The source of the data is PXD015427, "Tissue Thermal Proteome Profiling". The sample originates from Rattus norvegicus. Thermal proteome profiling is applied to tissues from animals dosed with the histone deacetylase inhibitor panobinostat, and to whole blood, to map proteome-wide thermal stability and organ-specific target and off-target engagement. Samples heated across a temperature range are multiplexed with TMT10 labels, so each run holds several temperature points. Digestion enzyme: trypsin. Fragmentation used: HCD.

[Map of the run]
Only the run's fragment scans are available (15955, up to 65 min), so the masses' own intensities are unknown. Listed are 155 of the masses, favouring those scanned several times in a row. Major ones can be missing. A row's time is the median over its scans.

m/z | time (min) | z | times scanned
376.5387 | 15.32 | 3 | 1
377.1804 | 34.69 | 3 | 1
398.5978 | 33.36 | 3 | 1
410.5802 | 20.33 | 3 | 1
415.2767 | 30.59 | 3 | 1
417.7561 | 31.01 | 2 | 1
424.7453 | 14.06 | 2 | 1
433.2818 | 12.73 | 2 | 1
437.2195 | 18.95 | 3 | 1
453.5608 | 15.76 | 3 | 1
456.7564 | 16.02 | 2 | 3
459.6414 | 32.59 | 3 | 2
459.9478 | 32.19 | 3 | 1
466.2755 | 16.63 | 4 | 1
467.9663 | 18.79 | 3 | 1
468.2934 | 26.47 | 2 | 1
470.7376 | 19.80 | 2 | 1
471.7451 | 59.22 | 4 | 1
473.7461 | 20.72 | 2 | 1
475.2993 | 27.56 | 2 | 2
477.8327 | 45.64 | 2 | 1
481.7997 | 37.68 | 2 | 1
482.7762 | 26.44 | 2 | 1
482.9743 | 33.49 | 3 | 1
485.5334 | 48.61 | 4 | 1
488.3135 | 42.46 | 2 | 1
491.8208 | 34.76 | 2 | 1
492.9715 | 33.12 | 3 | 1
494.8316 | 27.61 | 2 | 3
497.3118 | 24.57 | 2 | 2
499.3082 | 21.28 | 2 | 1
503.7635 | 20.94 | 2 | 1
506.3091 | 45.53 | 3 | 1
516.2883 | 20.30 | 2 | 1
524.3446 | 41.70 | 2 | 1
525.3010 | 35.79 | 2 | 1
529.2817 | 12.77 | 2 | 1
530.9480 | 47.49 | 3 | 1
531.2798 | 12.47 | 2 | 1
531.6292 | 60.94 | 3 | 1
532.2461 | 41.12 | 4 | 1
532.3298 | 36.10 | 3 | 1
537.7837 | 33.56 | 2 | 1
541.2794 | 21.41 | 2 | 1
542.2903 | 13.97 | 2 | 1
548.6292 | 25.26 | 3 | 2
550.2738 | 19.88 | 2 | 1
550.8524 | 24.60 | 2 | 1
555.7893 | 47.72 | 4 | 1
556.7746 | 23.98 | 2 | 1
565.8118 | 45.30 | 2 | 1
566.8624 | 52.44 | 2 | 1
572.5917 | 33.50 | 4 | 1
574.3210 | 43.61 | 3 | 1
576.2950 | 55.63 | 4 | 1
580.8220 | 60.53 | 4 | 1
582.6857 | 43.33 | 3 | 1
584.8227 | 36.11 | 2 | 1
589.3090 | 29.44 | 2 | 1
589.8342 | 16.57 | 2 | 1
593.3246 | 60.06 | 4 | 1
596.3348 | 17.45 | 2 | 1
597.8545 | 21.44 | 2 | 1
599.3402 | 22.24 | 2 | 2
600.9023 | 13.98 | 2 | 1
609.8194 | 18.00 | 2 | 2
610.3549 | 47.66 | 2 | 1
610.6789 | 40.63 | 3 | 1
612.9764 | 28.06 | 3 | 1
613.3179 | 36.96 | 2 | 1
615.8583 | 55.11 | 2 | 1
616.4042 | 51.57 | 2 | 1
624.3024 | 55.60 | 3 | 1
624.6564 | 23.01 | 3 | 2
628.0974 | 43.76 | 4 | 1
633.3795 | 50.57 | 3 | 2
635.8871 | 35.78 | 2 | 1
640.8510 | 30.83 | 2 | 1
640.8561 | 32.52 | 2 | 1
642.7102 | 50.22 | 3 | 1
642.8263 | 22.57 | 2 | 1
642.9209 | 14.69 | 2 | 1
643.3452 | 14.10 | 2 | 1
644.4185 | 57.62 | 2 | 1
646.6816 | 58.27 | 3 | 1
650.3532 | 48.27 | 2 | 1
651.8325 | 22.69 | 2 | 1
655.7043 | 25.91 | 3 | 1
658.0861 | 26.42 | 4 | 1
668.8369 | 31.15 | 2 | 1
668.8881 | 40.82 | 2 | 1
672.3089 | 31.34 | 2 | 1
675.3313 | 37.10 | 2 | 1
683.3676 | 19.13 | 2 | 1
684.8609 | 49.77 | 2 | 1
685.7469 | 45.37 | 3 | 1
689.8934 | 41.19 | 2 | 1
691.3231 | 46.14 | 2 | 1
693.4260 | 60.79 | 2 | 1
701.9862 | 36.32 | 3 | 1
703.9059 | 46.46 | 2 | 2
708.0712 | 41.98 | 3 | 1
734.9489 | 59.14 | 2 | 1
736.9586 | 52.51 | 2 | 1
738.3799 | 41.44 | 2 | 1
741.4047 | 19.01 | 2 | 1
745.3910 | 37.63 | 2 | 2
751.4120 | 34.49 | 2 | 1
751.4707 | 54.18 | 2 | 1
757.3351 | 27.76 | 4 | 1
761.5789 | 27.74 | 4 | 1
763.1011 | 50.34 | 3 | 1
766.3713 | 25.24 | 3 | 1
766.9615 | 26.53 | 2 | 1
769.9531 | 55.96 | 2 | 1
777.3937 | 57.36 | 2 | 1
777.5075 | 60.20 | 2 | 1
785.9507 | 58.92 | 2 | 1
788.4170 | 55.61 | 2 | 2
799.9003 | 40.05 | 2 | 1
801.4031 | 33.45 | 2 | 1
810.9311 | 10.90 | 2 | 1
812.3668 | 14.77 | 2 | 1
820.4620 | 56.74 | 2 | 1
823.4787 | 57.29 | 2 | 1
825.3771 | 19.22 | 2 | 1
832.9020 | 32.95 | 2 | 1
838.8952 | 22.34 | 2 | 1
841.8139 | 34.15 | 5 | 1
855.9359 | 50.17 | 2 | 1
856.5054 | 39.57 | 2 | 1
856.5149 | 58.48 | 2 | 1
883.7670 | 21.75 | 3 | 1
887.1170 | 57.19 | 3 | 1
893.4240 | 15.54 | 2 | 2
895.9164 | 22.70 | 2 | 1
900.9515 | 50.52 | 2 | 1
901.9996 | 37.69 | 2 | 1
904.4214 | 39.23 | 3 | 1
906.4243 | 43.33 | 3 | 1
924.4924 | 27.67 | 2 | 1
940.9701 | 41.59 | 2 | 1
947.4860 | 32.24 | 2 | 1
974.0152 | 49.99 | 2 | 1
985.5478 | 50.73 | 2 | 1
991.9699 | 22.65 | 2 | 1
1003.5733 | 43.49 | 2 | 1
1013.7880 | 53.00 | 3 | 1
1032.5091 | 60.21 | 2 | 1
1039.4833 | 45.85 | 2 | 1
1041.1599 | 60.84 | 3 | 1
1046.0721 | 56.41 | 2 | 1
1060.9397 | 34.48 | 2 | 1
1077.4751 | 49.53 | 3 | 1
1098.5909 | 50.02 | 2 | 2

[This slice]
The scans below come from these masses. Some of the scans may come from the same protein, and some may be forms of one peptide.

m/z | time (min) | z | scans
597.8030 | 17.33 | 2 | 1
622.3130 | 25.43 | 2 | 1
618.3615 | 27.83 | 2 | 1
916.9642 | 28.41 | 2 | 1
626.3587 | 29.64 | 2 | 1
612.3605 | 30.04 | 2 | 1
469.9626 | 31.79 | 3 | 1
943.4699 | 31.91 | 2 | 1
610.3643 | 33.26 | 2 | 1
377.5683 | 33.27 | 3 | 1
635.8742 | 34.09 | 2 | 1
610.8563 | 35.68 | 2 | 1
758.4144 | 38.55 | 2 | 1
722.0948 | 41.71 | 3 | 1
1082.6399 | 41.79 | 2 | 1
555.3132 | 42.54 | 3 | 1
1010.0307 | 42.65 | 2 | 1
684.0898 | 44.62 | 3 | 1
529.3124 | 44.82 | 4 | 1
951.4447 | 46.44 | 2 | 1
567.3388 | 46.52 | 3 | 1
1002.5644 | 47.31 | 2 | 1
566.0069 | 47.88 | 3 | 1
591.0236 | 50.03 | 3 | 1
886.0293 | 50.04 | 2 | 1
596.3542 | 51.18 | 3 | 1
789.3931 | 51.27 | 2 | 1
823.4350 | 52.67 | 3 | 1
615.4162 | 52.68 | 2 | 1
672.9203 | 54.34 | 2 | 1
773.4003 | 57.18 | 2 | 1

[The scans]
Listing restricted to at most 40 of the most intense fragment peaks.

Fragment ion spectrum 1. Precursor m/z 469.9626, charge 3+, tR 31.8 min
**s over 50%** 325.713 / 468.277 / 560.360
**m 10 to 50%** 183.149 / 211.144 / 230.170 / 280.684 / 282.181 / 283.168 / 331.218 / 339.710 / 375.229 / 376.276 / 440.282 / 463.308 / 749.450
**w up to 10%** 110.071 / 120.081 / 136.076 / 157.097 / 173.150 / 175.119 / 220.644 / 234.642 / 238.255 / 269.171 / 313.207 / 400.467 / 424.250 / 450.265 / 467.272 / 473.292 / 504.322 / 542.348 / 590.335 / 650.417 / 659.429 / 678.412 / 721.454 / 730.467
Peptide call: (tmt)-THPLAVPSK(tmt)
Chance of being right: 99%
Other candidates: none in contention
Source protein: Methyl-CpG binding domain protein 1 (Cfap53, F1M6S6)
Fragment matches:
468.277: b2
560.360: y3
463.308: y2
375.229: b5^2
339.710: b4^2
376.276: y1
230.170: whole tag
183.149: internal-PL-CO
280.684: y3^2
331.218: b1
283.168: b3^2
211.144: internal-PL
282.181: internal-PLA
749.450: b5
440.282: a2
234.642: b2^2
678.412: b4
450.265: b2-H2O
659.429: y4
110.071: Imm-H
730.467: y5
721.454: a5
542.348: y3-H2O
650.417: a4
473.292: b7^2

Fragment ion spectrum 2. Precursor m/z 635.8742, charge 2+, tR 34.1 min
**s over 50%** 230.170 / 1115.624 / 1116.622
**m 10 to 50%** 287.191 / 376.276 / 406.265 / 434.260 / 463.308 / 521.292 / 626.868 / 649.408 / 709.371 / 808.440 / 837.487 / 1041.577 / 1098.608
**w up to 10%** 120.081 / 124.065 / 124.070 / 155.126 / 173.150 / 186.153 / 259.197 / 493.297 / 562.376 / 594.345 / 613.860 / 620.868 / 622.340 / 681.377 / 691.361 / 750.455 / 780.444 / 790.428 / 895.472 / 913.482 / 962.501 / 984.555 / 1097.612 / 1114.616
Peptide call: (tmt)-GFSTSVSK(tmt)
Chance of being right: 99%
Other candidates: none in contention
Source protein: Phenylalanine--tRNA ligase alpha subunit (Syce2, A0ABK0L757)
Fragment matches:
230.170: whole tag
463.308: y2
709.371: b5
287.191: b1
837.487: y6
808.440: b6
376.276: y1
434.260: b2
649.408: y4
406.265: a2
521.292: b3
626.868: precursor-H2O^2
622.340: b4
750.455: y5
562.376: y3
895.472: b7
780.444: a6
984.555: y7
681.377: a5
259.197: a1
594.345: a4
790.428: b6-H2O
493.297: a3
691.361: b5-H2O
120.081: Imm-F

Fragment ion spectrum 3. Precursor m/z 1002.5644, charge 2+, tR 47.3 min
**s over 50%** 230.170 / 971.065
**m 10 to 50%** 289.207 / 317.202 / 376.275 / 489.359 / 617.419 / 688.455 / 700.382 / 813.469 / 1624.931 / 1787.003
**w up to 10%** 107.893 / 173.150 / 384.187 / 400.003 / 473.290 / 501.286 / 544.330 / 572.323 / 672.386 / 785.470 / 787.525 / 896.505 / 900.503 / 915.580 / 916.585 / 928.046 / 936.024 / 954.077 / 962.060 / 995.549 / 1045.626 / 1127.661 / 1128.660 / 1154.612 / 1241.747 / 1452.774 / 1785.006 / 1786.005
Peptide call: (tmt)-SPSAQLM(ox)EQVAQLK(tmt)
Chance of being right: 99%
Other candidates: none in contention
Source protein: Dynactin subunit 1 (Dctn1, P28023)
Fragment matches:
230.170: whole tag
317.202: b1
376.275: y1
688.455: y4
489.359: y2
289.207: a1
700.382: b5
813.469: b6
617.419: y3
572.323: b4
1128.660: y8-CH4SO M+1
787.525: y5
1127.661: y8-CH4SO
501.286: b3
916.585: y6 M+1
544.330: a4
915.580: y6
384.187: internal-PSAQ
896.505: b7-CH4SO
785.470: a6
672.386: a5
473.290: a3

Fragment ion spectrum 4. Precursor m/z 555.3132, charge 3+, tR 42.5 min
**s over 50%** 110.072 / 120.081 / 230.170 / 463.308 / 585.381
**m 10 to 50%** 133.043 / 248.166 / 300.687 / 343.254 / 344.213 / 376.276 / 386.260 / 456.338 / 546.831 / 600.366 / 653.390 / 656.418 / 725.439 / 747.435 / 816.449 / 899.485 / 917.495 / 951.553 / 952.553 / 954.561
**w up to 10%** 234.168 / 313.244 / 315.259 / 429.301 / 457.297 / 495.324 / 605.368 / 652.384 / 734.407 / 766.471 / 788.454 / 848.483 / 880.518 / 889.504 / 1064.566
Peptide call: (tmt)-LLEAC(cam)TFHK(tmt)S
Chance of being right: 99%
Other candidates: none in contention
Source protein: Serotransferrin (Tf, P12346)
Fragment matches:
230.170: whole tag
110.072: Imm-H
463.308: y2
585.381: b3
120.081: Imm-F
656.418: b4
600.366: y3
456.338: b2
300.687: y3^2
816.449: b5
133.043: Imm-C(cam)
343.254: b1
917.495: b6
747.435: y4
899.485: b6-H2O
495.324: internal-HK(tmt)
788.454: a5
315.259: a1
848.483: y5
1064.566: b7
889.504: a6

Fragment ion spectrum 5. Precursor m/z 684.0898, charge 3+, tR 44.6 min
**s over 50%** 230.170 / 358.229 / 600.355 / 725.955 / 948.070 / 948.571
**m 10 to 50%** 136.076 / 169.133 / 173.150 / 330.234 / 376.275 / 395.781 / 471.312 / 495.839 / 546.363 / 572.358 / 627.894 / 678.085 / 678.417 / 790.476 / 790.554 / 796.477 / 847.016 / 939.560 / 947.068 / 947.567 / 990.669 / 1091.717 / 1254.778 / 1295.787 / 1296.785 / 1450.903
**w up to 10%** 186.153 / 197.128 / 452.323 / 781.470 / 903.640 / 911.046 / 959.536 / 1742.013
Peptide call: (tmt)-QLEPVYTSLGK(tmt)K(tmt)
Chance of being right: 99%
Other candidates: none in contention
Source protein: Protein disulfide-isomerase A4 (Pdia4, P38659)
Fragment matches:
600.355: b3
230.170: whole tag
725.955: y9^2
358.229: b1
471.312: b2
796.477: b5
790.554: y3
136.076: Imm-Y
376.275: y1
330.234: a1
1450.903: y9
1091.717: y6
627.894: y7^2
990.669: y5
847.016: y11^2
678.417: precursor-NH3^3
546.363: y6^2
572.358: a3
395.781: y3^2
495.839: y5^2
1254.778: y7
790.476: y10^2
678.085: precursor-H2O^3
169.133: internal-PV-CO
903.640: y4
197.128: internal-PV
959.536: b6
452.323: y4^2
781.470: y10-H2O^2

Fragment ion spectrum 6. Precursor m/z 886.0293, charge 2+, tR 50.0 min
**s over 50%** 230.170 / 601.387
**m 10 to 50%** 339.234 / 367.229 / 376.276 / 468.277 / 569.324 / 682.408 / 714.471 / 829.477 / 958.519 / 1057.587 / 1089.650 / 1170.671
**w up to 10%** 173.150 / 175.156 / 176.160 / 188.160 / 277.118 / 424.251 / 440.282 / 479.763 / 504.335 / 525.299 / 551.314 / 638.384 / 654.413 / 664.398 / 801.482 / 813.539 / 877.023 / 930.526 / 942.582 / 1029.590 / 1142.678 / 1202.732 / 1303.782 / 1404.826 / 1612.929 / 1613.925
Peptide call: (tmt)-HTTIFEVLPQK(tmt)
Chance of being right: 99%
Other candidates: none in contention
Source protein: Serotransferrin (Tf, P12346)
Fragment matches:
601.387: y3
230.170: whole tag
958.519: b6
367.229: b1
376.276: y1
1057.587: b7
714.471: y4
569.324: b3
682.408: b4
1170.671: b8
468.277: b2
1089.650: y7
829.477: b5
339.234: a1
813.539: y5
551.314: b3-H2O
877.023: precursor-H2O^2
654.413: a4
664.398: b4-H2O
942.582: y6
1404.826: y10
504.335: y2
930.526: a6
479.763: b6^2
1029.590: a7
1303.782: y9
1202.732: y8
440.282: a2
1142.678: a8
277.118: internal-FE
801.482: a5

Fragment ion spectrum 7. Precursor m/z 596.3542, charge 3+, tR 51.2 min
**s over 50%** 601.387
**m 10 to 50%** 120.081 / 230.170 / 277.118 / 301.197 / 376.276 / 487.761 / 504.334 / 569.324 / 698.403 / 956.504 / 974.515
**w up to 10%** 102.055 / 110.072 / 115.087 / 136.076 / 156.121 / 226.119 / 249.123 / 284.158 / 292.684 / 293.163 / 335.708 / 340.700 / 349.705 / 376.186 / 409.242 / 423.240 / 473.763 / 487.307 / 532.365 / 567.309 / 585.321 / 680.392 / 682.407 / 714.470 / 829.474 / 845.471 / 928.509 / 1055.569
Against scan 6, this peptide measures about 16.00 Da heavier. The peaks in common include that scan's y1, y2, y3 and y4. Moved by the same mass, divided by the ion's charge: that scan's b3 to 585.321, b4 to 698.403, b5 to 845.471, b6 to 974.515, b6^2 to 487.761.
Peptide call: (tmt)-H(ox)TTIFEVLPQK(tmt)
Chance of being right: 70%
Other candidates: none in contention
Source protein: Serotransferrin (Tf, P12346), if the peptide is right
Fragment matches:
601.387: y3
376.276: y1
120.081: Imm-F
301.197: y3^2
504.334: y2
230.170: whole tag
487.761: b6^2
698.403: b4
277.118: internal-FE
974.515: b6
956.504: b6-H2O
340.700: b4-H2O^2
349.705: b4^2
567.309: b3-H2O
423.240: b5^2
585.321: b3
845.471: b5
714.470: y4
292.684: y3-NH3^2
102.055: Imm-E
487.307: y2-NH3
284.158: b3-H2O^2
293.163: b3^2
226.119: internal-PQ
110.072: Imm-H
680.392: b4-H2O
249.123: internal-FE-CO
1055.569: b7-H2O
376.186: internal-FEV

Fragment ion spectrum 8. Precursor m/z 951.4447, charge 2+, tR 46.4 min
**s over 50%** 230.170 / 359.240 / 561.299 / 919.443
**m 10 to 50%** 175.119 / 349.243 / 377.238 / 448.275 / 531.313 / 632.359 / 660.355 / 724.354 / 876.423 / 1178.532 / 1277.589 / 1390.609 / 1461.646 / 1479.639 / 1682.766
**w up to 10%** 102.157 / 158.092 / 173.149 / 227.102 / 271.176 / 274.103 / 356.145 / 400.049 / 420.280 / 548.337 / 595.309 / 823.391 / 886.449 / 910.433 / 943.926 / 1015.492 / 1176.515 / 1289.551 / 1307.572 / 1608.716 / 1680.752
Peptide call: (tmt)-FAM(ox)EPEEFDSDALR
Chance of being right: 99%
Other candidates: none in contention
Source protein: a variant or close relative of Protein disulfide-isomerase A4 (Pdia4, P38659)
Fragment matches:
919.443: precursor-CH4SO^2
359.240: y3
230.170: whole tag
561.299: y5
175.119: y1
349.243: a1
1178.532: y10
660.355: b4-CH4SO
377.238: b1
448.275: b2
1461.646: y13-CH4SO
531.313: b3-CH4SO
724.354: b4
1277.589: b9-CH4SO
1479.639: b11-CH4SO
1390.609: y12-CH4SO
1015.492: b7-CH4SO
420.280: a2
886.449: b6-CH4SO
1307.572: y11
271.176: y2-NH3
158.092: y1-NH3
595.309: b3
823.391: y7
227.102: internal-EP
274.103: internal-SDA
356.145: internal-EPE

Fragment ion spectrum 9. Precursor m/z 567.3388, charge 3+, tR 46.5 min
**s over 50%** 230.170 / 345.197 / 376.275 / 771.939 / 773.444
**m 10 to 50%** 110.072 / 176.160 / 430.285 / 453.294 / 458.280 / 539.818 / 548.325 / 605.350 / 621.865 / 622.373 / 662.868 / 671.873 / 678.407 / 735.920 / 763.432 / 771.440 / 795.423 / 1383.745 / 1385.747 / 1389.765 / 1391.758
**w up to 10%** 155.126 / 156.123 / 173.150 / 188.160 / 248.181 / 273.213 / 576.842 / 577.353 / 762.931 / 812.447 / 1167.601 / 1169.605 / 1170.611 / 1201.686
Peptide call: (tmt)-DLFW(kyn)K(tmt)GDK(tmt)
Chance of being right: 90%
Other candidates: none in contention
Source protein: Serotransferrin (Tf, P12346)
Fragment matches:
230.170: whole tag
376.275: y1
345.197: b1
662.868: b7^2
548.325: y3
458.280: b2
678.407: y7^2
539.818: y5-NH3^2
605.350: b3
621.865: y6^2
453.294: y4^2
795.423: b4
430.285: a2
577.353: a3
576.842: b5^2

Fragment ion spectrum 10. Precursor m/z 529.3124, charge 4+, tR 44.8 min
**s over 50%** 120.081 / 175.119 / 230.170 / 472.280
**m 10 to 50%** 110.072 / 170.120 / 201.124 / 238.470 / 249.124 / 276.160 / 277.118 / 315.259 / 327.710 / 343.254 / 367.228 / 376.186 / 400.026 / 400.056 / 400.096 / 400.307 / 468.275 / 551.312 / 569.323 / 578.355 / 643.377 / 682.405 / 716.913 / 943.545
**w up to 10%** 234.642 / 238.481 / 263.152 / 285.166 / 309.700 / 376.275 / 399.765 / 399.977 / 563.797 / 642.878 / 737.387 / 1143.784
Peptide call: (tmt)-HTTIFEVLPQK(tmt)ADR isolated at M+1
Chance of being right: 99%
Other candidates: none in contention
Source protein: Serotransferrin (Tf, P12346)
Fragment matches:
120.081: Imm-F
230.170: whole tag
175.119: y1
472.280: y6^2
110.072: Imm-H
277.118: internal-FE
551.312: b3-H2O
276.160: b3-H2O^2
569.323: b3
367.228: b1
943.545: y6
578.355: y8^2
643.377: y9^2 M+1
249.124: internal-FE-CO
376.186: internal-FEV
468.275: b2
682.405: b4
234.642: b2^2
642.878: y9^2
285.166: b3^2

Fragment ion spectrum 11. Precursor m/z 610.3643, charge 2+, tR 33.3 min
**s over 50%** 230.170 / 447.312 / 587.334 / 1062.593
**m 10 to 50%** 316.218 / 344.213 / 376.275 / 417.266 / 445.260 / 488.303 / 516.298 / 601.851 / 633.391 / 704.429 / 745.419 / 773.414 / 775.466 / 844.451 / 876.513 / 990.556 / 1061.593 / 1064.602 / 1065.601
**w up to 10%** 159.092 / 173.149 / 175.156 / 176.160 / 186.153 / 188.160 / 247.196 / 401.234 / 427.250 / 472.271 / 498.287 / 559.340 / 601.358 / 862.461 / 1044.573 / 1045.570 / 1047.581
Peptide call: (tmt)-NTAAWAK(tmt)
Chance of being right: 99%
Other candidates: none in contention
Source protein: Serotransferrin (Tf, P12346)
Fragment matches:
230.170: whole tag
587.334: b4
447.312: y2
376.275: y1
516.298: b3
633.391: y3
344.213: b1
445.260: b2
773.414: b5
704.429: y4
775.466: y5
844.451: b6
876.513: y6
601.851: precursor-NH3^2
745.419: a5
417.266: a2
316.218: a1
488.303: a3
559.340: a4
601.358: precursor-H2O^2
159.092: Imm-W
498.287: b3-H2O
427.250: b2-H2O

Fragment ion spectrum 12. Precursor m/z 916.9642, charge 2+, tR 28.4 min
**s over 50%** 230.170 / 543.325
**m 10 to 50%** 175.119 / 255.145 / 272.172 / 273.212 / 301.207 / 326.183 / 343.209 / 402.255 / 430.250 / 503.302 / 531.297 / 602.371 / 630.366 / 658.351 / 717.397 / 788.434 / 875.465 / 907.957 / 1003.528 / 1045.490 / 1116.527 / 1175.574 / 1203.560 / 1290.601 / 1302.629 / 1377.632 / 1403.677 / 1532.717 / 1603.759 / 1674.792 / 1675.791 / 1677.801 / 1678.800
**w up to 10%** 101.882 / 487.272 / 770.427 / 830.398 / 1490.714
Peptide call: (tmt)-AETVSASQGDDSIAPR
Chance of being right: 99%
Other candidates: none in contention
Source protein: AT hook containing transcription factor 1 (Ahctf1, A0A0G2K160)
Fragment matches:
543.325: y5
230.170: whole tag
658.351: y6
430.250: b2
531.297: b3
255.145: y2-NH3
630.366: b4
1203.560: y12
301.207: b1
1290.601: b11
272.172: y2
717.397: b5
1403.677: y14
273.212: a1
907.957: precursor-H2O^2
788.434: b6
1175.574: b10
326.183: y3-NH3
402.255: a2
1302.629: y13
1532.717: y15
1045.490: y10
875.465: b7
1377.632: b12
1116.527: y11
343.209: y3
602.371: a4
503.302: a3
175.119: y1
1003.528: b8
770.427: b6-H2O
830.398: y8
1490.714: b13

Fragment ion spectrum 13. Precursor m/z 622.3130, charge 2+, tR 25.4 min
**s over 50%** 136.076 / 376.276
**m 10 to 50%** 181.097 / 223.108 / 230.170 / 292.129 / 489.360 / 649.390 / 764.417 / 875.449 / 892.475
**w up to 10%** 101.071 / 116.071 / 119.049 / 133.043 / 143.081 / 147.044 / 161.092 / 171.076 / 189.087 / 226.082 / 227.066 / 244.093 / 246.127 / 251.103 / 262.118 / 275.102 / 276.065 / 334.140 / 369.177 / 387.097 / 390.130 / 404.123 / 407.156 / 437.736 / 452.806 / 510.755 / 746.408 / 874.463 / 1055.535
Peptide call: TSYQDC(cam)IK(tmt)
Chance of being right: 99%
Other candidates: none in contention
Source protein: Serotransferrin (Tf, P12346)
Fragment matches:
136.076: Imm-Y
376.276: y1
764.417: y4
649.390: y3
489.360: y2
230.170: whole tag
875.449: y5-NH3
892.475: y5
292.129: internal-YQ
223.108: internal-SY-CO
437.736: y5-H2O^2
334.140: b3-H2O
161.092: a2
189.087: b2
244.093: internal-QD
101.071: Imm-Q
407.156: internal-YQD
133.043: Imm-C(cam)
171.076: b2-H2O
251.103: internal-SY
276.065: internal-DC(cam)
1055.535: y6
746.408: y4-H2O
874.463: y5-H2O
404.123: internal-QDC(cam)

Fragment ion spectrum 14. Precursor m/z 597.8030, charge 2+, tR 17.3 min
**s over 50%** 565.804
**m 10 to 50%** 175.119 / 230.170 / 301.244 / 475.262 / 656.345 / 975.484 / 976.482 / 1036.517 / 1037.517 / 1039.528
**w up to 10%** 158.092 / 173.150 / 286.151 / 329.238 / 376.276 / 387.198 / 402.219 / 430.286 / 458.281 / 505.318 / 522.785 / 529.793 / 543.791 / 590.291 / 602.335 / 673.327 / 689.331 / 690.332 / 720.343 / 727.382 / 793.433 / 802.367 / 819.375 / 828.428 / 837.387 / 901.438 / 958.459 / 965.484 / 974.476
Peptide call: (tmt)-VEM(ox)DATQR
Chance of being right: 99%
Other candidates: none in contention
Source protein: Schlafen family member 5 (Slfn5, A0A096MK60)
Fragment matches:
565.804: precursor-CH4SO^2
230.170: whole tag
475.262: y4
656.345: b4-CH4SO
175.119: y1
301.244: a1
329.238: b1
590.291: y5
802.367: y7-CH4SO
727.382: b5-CH4SO
458.281: b2
430.286: a2
828.428: b6-CH4SO
673.327: y6-CH4SO
720.343: b4
286.151: y2-NH3
387.198: y3-NH3
158.092: y1-NH3

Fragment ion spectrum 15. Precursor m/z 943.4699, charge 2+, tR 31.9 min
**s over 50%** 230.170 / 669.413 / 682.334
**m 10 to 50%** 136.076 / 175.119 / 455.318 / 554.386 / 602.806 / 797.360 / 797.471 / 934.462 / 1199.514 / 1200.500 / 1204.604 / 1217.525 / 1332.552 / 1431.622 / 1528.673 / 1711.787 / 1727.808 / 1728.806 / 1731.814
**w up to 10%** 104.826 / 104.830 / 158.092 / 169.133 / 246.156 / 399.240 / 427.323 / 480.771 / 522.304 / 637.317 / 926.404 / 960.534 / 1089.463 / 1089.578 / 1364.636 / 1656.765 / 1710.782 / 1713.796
Peptide call: K(tmt)PVDQYEDC(cam)YLAR
Chance of being right: 95%
Other candidates: none in contention
Source protein: Serotransferrin (Tf, P12346)
Fragment matches:
230.170: whole tag
682.334: y5
669.413: b4
1217.525: y9
175.119: y1
1528.673: y12
1204.604: b8
1332.552: y10
554.386: b3
1200.500: y9-NH3
797.360: y6
455.318: b2
934.462: precursor-H2O^2
1431.622: y11
136.076: Imm-Y
1199.514: y9-H2O
797.471: b5
602.806: b8^2
1089.463: y8
1089.578: b7
480.771: b6^2
960.534: b6
926.404: y7
427.323: a2
1364.636: b9
158.092: y1-NH3
522.304: y4
246.156: y2

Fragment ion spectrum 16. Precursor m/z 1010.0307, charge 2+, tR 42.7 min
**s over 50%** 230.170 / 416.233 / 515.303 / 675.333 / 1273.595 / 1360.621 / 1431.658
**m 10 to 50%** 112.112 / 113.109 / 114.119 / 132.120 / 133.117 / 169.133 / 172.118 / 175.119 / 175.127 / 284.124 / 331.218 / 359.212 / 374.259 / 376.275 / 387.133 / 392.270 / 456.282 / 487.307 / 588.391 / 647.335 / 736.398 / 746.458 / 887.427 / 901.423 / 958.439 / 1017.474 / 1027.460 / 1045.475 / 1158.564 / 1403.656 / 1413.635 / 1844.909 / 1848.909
Peptide call: (tmt)-EGVC(cam)PEGSIDSAP(ox)VK(tmt)
Chance of being right: 75%
Other candidates: none in contention
Source protein: Serotransferrin (Tf, P12346), if the peptide is right
Fragment matches:
675.333: b4
1273.595: b10
230.170: whole tag
515.303: b3
1431.658: b12
1360.621: b11
416.233: b2
487.307: a3
647.335: a4
1045.475: b8
359.212: b1
901.423: b6
588.391: y3
1413.635: b12-H2O
746.458: y5
1403.656: a12
958.439: b7
1158.564: b9
284.124: internal-PEG
376.275: y1
331.218: a1
1027.460: b8-H2O
387.133: internal-C(cam)PE

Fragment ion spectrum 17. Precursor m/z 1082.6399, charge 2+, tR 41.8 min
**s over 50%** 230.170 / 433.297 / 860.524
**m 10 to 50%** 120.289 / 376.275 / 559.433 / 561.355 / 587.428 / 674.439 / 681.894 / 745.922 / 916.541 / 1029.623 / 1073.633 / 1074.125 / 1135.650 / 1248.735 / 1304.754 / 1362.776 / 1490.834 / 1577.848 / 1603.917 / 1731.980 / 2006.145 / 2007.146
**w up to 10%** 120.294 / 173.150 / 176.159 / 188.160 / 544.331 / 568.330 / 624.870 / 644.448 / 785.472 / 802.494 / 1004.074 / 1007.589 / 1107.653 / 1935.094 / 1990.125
Peptide call: (tmt)-K(tmt)GTDFQLNQLQGK(tmt)
Chance of being right: 99%
Other candidates: none in contention
Source protein: Serotransferrin (Tf, P12346)
Fragment matches:
230.170: whole tag
860.524: b4
433.297: y2
1074.125: precursor-NH3^2
561.355: y3
1304.754: y9
587.428: b1
1135.650: b6
376.275: y1
674.439: y4
1490.834: b9
745.922: b9^2
916.541: y6
1362.776: b8
1577.848: y12
1731.980: b11
1073.633: precursor-H2O^2
559.433: a1
1248.735: b7
1603.917: b10
1029.623: y7
681.894: b8^2
568.330: b6^2
802.494: y5
1007.589: b5
1107.653: a6
544.331: y3-NH3
644.448: b2
624.870: b7^2
785.472: y5-NH3

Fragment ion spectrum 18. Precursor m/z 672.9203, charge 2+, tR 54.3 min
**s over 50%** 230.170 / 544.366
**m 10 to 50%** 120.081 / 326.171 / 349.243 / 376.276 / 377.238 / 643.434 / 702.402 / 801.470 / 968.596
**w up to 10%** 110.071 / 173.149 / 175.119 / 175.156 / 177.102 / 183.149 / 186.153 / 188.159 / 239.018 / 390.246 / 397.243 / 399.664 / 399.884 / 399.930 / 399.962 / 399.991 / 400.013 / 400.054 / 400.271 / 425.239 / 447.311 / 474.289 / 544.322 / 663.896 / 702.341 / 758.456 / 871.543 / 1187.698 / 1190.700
Peptide call: (tmt)-FPLDVPAK(tmt)
Chance of being right: 99%
Other candidates: none in contention
Source protein: AT hook containing transcription factor 1 (Ahctf1, A0A0G2K160)
Fragment matches:
230.170: whole tag
544.366: y3
377.238: b1
702.402: b4
349.243: a1
968.596: y7
643.434: y4
376.276: y1
326.171: internal-PLD
120.081: Imm-F
801.470: b5
758.456: y5
425.239: internal-PLDV
871.543: y6
474.289: b2
447.311: y2

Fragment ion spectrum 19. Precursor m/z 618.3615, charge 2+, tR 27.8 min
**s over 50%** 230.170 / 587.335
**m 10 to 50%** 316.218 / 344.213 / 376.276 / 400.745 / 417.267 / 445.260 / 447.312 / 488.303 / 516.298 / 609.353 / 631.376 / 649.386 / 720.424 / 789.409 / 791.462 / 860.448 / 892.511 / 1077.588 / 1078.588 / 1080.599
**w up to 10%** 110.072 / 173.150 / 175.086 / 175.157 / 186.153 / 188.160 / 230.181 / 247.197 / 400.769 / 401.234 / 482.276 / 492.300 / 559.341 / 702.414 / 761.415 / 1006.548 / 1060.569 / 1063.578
Compared with scan 11, this peptide measures about 15.99 Da heavier. Recurring here: scan 11's b1, b2, b3, b4, y1 and y2. Shifted by that mass: scan 11's b5 to 789.409, b6 to 860.448, y3 to 649.386, y4 to 720.424, y5 to 791.462.
Peptide call: (tmt)-NTAAW(ox)AK(tmt)
Chance of being right: 90%
Other candidates: none in contention
Source protein: Serotransferrin (Tf, P12346)
Fragment matches:
230.170: whole tag
587.335: b4
516.298: b3
631.376: y3-H2O
376.276: y1
445.260: b2
344.213: b1
447.312: y2
789.409: b5
720.424: y4
488.303: a3
609.353: precursor-H2O^2
649.386: y3
791.462: y5
860.448: b6
892.511: y6
417.267: a2
316.218: a1
559.341: a4
702.414: y4-H2O
761.415: a5

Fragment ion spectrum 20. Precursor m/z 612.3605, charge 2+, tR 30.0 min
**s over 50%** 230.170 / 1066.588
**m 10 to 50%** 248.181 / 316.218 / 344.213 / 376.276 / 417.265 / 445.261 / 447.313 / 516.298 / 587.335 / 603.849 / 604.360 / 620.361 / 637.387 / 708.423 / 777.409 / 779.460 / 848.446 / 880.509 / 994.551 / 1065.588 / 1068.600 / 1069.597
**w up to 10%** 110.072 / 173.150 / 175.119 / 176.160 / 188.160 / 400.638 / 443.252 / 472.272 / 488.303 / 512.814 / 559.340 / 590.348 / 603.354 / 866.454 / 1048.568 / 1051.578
Relative to scan 11, the neutral mass is about 3.99 Da heavier. Recurring here: scan 11's b1, b2, b3, b4, y1 and y2. Moved by the same mass: that scan's b5 to 777.409, b6 to 848.446, y3 to 637.387, y4 to 708.423, y5 to 779.460.
Peptide call: (tmt)-NTAAW(kyn)AK(tmt)
Chance of being right: 90%
Other candidates: none in contention
Source protein: Serotransferrin (Tf, P12346)
Fragment matches:
230.170: whole tag
516.298: b3
376.276: y1
447.313: y2
344.213: b1
777.409: b5
445.261: b2
708.423: y4
587.335: b4
637.387: y3
880.509: y6
779.460: y5
620.361: y3-NH3
417.265: a2
603.849: precursor-NH3^2
848.446: b6
316.218: a1
603.354: precursor-H2O^2
488.303: a3
559.340: a4

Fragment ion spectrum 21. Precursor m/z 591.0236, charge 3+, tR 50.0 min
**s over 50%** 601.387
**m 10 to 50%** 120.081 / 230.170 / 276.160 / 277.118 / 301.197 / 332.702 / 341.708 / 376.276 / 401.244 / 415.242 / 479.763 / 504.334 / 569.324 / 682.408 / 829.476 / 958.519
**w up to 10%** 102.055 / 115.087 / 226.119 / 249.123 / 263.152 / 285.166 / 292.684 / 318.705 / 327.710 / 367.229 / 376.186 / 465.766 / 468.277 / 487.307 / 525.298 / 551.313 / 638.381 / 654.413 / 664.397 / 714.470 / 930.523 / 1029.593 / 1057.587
Same neutral mass as scan 6, at another charge and at about the same time. The peaks in common include scan 6's b5, b6, b6^2, b7, y1, y2, y3 and y4.
Peptide call: (tmt)-HTTIFEVLPQK(tmt)
Chance of being right: 99%
Other candidates: none in contention
Source protein: Serotransferrin (Tf, P12346)
Fragment matches:
601.387: y3
958.519: b6
682.408: b4
376.276: y1
120.081: Imm-F
301.197: y3^2
569.324: b3
504.334: y2
479.763: b6^2
829.476: b5
341.708: b4^2
230.170: whole tag
277.118: internal-FE
415.242: b5^2
332.702: b4-H2O^2
276.160: b3-H2O^2
285.166: b3^2
551.313: b3-H2O
1057.587: b7
367.229: b1
664.397: b4-H2O
487.307: y2-NH3
714.470: y4
468.277: b2
292.684: y3-NH3^2
654.413: a4
930.523: a6
102.055: Imm-E
226.119: internal-PQ
376.186: internal-FEV
249.123: internal-FE-CO
1029.593: a7

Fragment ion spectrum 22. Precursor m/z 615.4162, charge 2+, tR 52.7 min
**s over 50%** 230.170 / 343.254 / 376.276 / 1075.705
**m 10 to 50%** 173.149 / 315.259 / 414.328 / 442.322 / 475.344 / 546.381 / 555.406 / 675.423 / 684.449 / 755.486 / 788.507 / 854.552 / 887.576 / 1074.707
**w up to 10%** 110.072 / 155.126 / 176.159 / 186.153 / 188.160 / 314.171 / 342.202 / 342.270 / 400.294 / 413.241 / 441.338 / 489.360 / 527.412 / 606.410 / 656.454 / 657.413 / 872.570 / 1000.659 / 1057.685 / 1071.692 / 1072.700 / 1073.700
Peptide call: (tmt)-LVLEAVK(tmt)
Chance of being right: 99%
Other candidates: none in contention
Source protein: Torsin-3A (Tor3a, Q5M936)
Fragment matches:
230.170: whole tag
343.254: b1
376.276: y1
442.322: b2
546.381: y3
684.449: b4
788.507: y5
755.486: b5
315.259: a1
887.576: y6
675.423: y4
555.406: b3
475.344: y2
854.552: b6
414.328: a2
656.454: a4
314.171: internal-LEA
527.412: a3
657.413: y4-H2O
606.410: precursor-H2O^2
413.241: internal-VLEA
342.202: internal-VLE

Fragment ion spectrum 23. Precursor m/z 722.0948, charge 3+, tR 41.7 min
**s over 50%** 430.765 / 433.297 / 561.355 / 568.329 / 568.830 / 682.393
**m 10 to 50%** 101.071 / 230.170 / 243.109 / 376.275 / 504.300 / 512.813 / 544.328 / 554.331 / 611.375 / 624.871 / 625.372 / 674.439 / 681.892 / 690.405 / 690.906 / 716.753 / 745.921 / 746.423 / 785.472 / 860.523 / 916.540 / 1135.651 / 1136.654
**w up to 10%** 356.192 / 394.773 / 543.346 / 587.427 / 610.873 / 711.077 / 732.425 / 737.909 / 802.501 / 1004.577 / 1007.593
Same neutral mass as scan 17, in a different charge state and at about the same time. Shared peaks include scan 17's b8^2, b9^2, y1, y2, y3, y4, y5 and y6.
Peptide call: (tmt)-K(tmt)GTDFQLNQLQGK(tmt)
Chance of being right: 99%
Other candidates: none in contention
Source protein: Serotransferrin (Tf, P12346)
Fragment matches:
430.765: b4^2
568.830: b6^2 M+1
433.297: y2
568.329: b6^2
561.355: y3
230.170: whole tag
674.439: y4
625.372: b7^2 M+1
681.892: b8^2
624.871: b7^2
544.328: y3-NH3
376.275: y1
860.523: b4
504.300: b5^2
916.540: y6
745.921: b9^2
1136.654: b6 M+1
101.071: Imm-Q
1135.651: b6
243.109: internal-NQ
785.472: y5-NH3
802.501: y5
1007.593: b5
356.192: internal-QLN
587.427: b1
543.346: y3-H2O

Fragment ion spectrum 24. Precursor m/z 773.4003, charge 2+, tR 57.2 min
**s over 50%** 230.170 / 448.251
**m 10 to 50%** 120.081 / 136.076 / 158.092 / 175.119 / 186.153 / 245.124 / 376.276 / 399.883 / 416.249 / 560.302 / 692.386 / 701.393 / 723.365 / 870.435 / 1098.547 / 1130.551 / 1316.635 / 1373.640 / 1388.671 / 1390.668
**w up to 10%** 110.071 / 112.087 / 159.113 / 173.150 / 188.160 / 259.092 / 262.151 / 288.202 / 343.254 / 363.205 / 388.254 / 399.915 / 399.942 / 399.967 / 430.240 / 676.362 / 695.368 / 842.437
Peptide call: (tmt)-WGSYFIDSVSR
Chance of being right: 99%
Other candidates: none in contention
Source protein: 5'-nucleotidase domain-containing protein 1 (Nt5dc1, A0A9K3Y748)
Fragment matches:
230.170: whole tag
448.251: y4
175.119: y1
870.435: b5
1098.547: b7
120.081: Imm-F
723.365: b4
1130.551: y10
245.124: y2-NH3
560.302: b3
416.249: b1
158.092: y1-NH3
136.076: Imm-Y
112.087: Imm-R-NH3
430.240: y4-H2O
695.368: a4
388.254: a1
262.151: y2
676.362: y6
842.437: a5

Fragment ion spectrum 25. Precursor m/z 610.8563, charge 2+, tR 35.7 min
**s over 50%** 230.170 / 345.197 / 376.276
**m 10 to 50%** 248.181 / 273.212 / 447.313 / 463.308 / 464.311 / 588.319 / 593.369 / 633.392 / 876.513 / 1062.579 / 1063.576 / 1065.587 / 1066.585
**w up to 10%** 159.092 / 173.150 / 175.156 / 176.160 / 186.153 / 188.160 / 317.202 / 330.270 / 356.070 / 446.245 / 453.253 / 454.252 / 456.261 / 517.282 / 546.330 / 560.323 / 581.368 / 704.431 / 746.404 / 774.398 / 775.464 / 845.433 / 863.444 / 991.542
Compared with scan 11, this peptide measures about 0.98 Da heavier. The peaks in common include that scan's y1, y2, y3, y4, y5 and y6. Shifted by that mass: that scan's b1 to 345.197, b2 to 446.245, b3 to 517.282, b4 to 588.319, b5 to 774.398.
Peptide call: (tmt)-N(deam)TAAWAK(tmt)
Chance of being right: 99%
Other candidates: none in contention
Source protein: Serotransferrin (Tf, P12346)
Fragment matches:
230.170: whole tag
345.197: b1
376.276: y1
876.513: y6
447.313: y2
633.392: y3
588.319: b4
704.431: y4
774.398: b5
517.282: b3
446.245: b2
775.464: y5
746.404: a5
845.433: b6
159.092: Imm-W
560.323: a4
317.202: a1

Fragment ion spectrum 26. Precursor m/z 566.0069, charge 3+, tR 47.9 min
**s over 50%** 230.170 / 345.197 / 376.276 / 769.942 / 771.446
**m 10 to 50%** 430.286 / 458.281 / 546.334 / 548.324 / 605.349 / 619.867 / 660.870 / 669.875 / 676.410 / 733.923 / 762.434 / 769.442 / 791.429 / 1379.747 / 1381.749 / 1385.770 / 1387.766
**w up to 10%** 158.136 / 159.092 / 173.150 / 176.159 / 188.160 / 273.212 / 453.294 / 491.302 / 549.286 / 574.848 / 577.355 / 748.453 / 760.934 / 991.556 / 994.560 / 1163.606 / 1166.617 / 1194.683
Against scan 9, this peptide measures about 4.00 Da lighter. Recurring here: scan 9's b1, b2, b3, y1, y3 and y4^2. Shifted by that mass, divided by the ion's charge: scan 9's b4 to 791.429, b5^2 to 574.848, b7^2 to 660.870, y6^2 to 619.867, y7^2 to 676.410.
Peptide call: (tmt)-DLFWK(tmt)GDK(tmt)
Chance of being right: 99%
Other candidates: none in contention
Source protein: Serotransferrin (Tf, P12346)
Fragment matches:
230.170: whole tag
376.276: y1
345.197: b1
660.870: b7^2
548.324: y3
605.349: b3
676.410: y7^2
458.281: b2
619.867: y6^2
546.334: y5^2
430.286: a2
791.429: b4
574.848: b5^2
453.294: y4^2
577.355: a3
159.092: Imm-W
491.302: y2

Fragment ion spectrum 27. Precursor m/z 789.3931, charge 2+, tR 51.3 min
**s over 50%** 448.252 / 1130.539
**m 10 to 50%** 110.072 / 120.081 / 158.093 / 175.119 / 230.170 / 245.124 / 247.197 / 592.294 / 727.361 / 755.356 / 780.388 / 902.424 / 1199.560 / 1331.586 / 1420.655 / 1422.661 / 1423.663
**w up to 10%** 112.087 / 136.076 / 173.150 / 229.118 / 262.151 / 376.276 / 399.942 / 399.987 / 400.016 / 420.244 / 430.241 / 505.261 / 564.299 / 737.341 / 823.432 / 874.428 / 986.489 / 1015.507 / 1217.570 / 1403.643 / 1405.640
Relative to scan 24, this peptide measures about 31.99 Da heavier. The peaks in common include that scan's y1, y2 and y4. Shifted by that mass: scan 24's b3 to 592.294, b4 to 755.356, b5 to 902.424, b7 to 1130.539.
Peptide call: (tmt)-W(diox)GSYFIDSVSR
Chance of being right: 90%
Other candidates: none in contention
Source protein: 5'-nucleotidase domain-containing protein 1 (Nt5dc1, A0A9K3Y748)
Fragment matches:
448.252: y4
1130.539: b7
902.424: b5
175.119: y1
755.356: b4
230.170: whole tag
245.124: y2-NH3
120.081: Imm-F
780.388: precursor-H2O^2
592.294: b3
158.093: y1-NH3
727.361: a4
1199.560: b8-H2O
1217.570: b8
1015.507: b6
874.428: a5
262.151: y2
420.244: a1
229.118: internal-ID
136.076: Imm-Y
564.299: a3
112.087: Imm-R-NH3
505.261: b2
823.432: y7
986.489: y8
430.241: y4-H2O
737.341: b4-H2O

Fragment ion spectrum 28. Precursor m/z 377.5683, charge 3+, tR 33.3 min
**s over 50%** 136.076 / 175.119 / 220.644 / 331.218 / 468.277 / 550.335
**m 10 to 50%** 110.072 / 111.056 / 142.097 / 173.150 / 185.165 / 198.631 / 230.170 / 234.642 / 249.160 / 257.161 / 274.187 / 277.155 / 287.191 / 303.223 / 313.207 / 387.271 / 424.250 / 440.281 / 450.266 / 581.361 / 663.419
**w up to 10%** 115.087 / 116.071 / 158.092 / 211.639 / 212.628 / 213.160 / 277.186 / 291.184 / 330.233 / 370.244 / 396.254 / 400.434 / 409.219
Peptide call: (tmt)-THLYIVR
Chance of being right: 99%
Other candidates: none in contention
Source protein: Schlafen family member 5 (Slfn5, A0A096MK60)
Fragment matches:
468.277: b2
550.335: y4
175.119: y1
136.076: Imm-Y
331.218: b1
110.072: Imm-H
387.271: y3
249.160: internal-LY-CO
440.281: a2
257.161: y2-NH3
234.642: b2^2
277.155: internal-LY
230.170: whole tag
274.187: y2
663.419: y5
450.266: b2-H2O
303.223: a1
581.361: b3
185.165: internal-IV-CO
158.092: y1-NH3
370.244: y3-NH3
213.160: internal-IV
291.184: b3^2

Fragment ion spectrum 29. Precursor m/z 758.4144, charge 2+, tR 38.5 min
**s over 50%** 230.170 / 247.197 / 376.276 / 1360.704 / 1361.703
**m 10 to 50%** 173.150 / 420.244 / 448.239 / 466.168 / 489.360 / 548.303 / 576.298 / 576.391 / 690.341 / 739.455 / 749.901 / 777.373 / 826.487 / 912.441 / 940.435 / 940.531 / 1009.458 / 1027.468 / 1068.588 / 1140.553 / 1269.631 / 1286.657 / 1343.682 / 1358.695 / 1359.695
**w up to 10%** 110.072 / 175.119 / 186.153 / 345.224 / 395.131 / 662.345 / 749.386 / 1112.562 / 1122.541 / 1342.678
Peptide call: (tmt)-W(diox)QNSYSIK(tmt)
Chance of being right: 90%
Other candidates: none in contention
Source protein: Ubiquitin-conjugating enzyme E2 variant 2 (Ube2v2, Q7M767)
Fragment matches:
230.170: whole tag
376.276: y1
448.239: b1
1027.468: b6
576.391: y3
777.373: b4
690.341: b3
940.435: b5
749.901: precursor-NH3^2
489.360: y2
420.244: a1
826.487: y5
576.298: b2
940.531: y6
1140.553: b7
912.441: a5
739.455: y4
548.303: a2
1068.588: y7
1009.458: b6-H2O
1122.541: b7-H2O
662.345: a3
1112.562: a7

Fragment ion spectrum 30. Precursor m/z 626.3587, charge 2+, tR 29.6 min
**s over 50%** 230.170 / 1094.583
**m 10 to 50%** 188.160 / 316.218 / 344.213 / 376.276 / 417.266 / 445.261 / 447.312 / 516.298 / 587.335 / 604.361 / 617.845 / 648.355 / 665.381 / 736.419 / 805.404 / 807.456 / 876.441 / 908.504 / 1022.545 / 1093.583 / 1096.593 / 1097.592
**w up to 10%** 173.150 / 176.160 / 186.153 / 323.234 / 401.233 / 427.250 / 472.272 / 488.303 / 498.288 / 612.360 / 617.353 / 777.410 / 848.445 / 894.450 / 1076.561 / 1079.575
Compared with scan 11, this peptide measures about 31.99 Da heavier. Recurring here: that scan's b1, b2, b3, b4, y1 and y2. Shifted by that mass: that scan's b5 to 805.404, b6 to 876.441, y3 to 665.381, y4 to 736.419, y5 to 807.456.
Peptide call: (tmt)-NTAAW(diox)AK(tmt)
Chance of being right: 90%
Other candidates: none in contention
Source protein: Serotransferrin (Tf, P12346)
Fragment matches:
230.170: whole tag
344.213: b1
648.355: y3-NH3
516.298: b3
376.276: y1
445.261: b2
736.419: y4
805.404: b5
807.456: y5
908.504: y6
447.312: y2
587.335: b4
617.845: precursor-NH3^2
665.381: y3
417.266: a2
876.441: b6
316.218: a1
617.353: precursor-H2O^2
777.410: a5
488.303: a3
848.445: a6
427.250: b2-H2O
498.288: b3-H2O

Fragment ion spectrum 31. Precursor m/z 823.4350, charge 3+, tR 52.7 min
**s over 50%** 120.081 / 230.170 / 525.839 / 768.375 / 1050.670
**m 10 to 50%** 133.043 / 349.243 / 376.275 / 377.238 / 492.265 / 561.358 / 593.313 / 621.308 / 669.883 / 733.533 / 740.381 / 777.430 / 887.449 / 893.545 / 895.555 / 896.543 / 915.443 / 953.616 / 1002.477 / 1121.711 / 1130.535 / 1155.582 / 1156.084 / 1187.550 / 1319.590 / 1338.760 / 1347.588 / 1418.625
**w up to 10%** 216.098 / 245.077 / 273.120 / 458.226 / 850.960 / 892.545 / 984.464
Peptide call: (tmt)-FDEFFSQGC(cam)APGYK(tmt)K(tmt)
Chance of being right: 99%
Other candidates: none in contention
Source protein: Serotransferrin (Tf, P12346)
Fragment matches:
230.170: whole tag
1050.670: y5
525.839: y5^2
768.375: b4
120.081: Imm-F
492.265: b2
621.308: b3
915.443: b5
376.275: y1
1002.477: b6
1347.588: b9
953.616: y4
740.381: a4
669.883: y8^2
561.358: y6^2
133.043: Imm-C(cam)
1121.711: y6
1187.550: b8
1418.625: b10
1319.590: a9
733.533: y2
777.430: y10^2
1130.535: b7
887.449: a5
377.238: b1
1338.760: y8
349.243: a1
593.313: a3
984.464: b6-H2O
216.098: internal-SQ
850.960: y11^2
273.120: internal-SQG
245.077: internal-DE

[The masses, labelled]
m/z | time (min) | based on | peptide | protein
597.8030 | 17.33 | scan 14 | (tmt)-VEM(ox)DATQR | Slfn5
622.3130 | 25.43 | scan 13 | TSYQDC(cam)IK(tmt) | Tf
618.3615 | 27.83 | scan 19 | (tmt)-NTAAW(ox)AK(tmt) | Tf
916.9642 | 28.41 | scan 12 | (tmt)-AETVSASQGDDSIAPR | Ahctf1
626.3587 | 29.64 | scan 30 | (tmt)-NTAAW(diox)AK(tmt) | Tf
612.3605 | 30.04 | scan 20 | (tmt)-NTAAW(kyn)AK(tmt) | Tf
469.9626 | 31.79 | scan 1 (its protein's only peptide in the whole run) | (tmt)-THPLAVPSK(tmt) | Cfap53 (rests on one peptide)
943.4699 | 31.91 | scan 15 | K(tmt)PVDQYEDC(cam)YLAR | Tf
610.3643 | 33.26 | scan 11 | (tmt)-NTAAWAK(tmt) | Tf
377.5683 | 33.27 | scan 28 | (tmt)-THLYIVR | Slfn5
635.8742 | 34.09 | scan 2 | (tmt)-GFSTSVSK(tmt) | Syce2
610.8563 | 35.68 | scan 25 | (tmt)-N(deam)TAAWAK(tmt) | Tf
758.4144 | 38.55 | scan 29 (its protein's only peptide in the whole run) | (tmt)-W(diox)QNSYSIK(tmt) | Ube2v2 (rests on one peptide)
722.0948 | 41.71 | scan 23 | (tmt)-K(tmt)GTDFQLNQLQGK(tmt) | Tf
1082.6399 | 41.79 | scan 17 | (tmt)-K(tmt)GTDFQLNQLQGK(tmt) | Tf
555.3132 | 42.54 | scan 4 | (tmt)-LLEAC(cam)TFHK(tmt)S | Tf
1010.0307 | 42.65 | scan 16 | (tmt)-EGVC(cam)PEGSIDSAP(ox)VK(tmt) (uncertain) | Tf, if the peptide is right
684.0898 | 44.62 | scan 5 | (tmt)-QLEPVYTSLGK(tmt)K(tmt) | Pdia4
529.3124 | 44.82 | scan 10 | (tmt)-HTTIFEVLPQK(tmt)ADR isolated at M+1 | Tf
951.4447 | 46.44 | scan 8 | (tmt)-FAM(ox)EPEEFDSDALR | a variant or close relative of Pdia4
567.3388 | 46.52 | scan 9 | (tmt)-DLFW(kyn)K(tmt)GDK(tmt) | Tf
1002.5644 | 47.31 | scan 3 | (tmt)-SPSAQLM(ox)EQVAQLK(tmt) | Dctn1
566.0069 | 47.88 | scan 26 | (tmt)-DLFWK(tmt)GDK(tmt) | Tf
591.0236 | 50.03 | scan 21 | (tmt)-HTTIFEVLPQK(tmt) | Tf
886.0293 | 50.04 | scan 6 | (tmt)-HTTIFEVLPQK(tmt) | Tf
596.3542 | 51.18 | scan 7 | (tmt)-H(ox)TTIFEVLPQK(tmt) (uncertain) | Tf, if the peptide is right
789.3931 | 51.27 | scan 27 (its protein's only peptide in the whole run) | (tmt)-W(diox)GSYFIDSVSR | Nt5dc1 (rests on one peptide)
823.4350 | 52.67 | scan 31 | (tmt)-FDEFFSQGC(cam)APGYK(tmt)K(tmt) | Tf
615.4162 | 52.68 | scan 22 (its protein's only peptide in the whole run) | (tmt)-LVLEAVK(tmt) | Tor3a (rests on one peptide)
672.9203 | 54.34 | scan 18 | (tmt)-FPLDVPAK(tmt) | Ahctf1
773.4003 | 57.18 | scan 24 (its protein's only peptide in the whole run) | (tmt)-WGSYFIDSVSR | Nt5dc1 (rests on one peptide)

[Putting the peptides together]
- Scans 4, 6, 9, 10, 11, 13, 15, 17, 19, 20, 21, 23, 25, 26, 30 and 31: 9 peptides of Serotransferrin (Tf, P12346). These scans cover residues 62-69, 122-134, 226-239, 252-264, 497-511, 565-571, 625-632 and 689-698 of its 698 residues. Scans 7 and 16 may belong here too.
- Scans 5 and 8: 2 peptides of Protein disulfide-isomerase A4 (Pdia4, P38659) or of its close relatives.
- Scans 12 and 18: 2 peptides of AT hook containing transcription factor 1 (Ahctf1, A0A0G2K160). These scans cover residues 1356-1363 and 1791-1806 of its 2312 residues.
- Scans 14 and 28: 2 peptides of Schlafen family member 5 (Slfn5, A0A096MK60). These scans cover residues 85-92 and 931-937 of its 940 residues.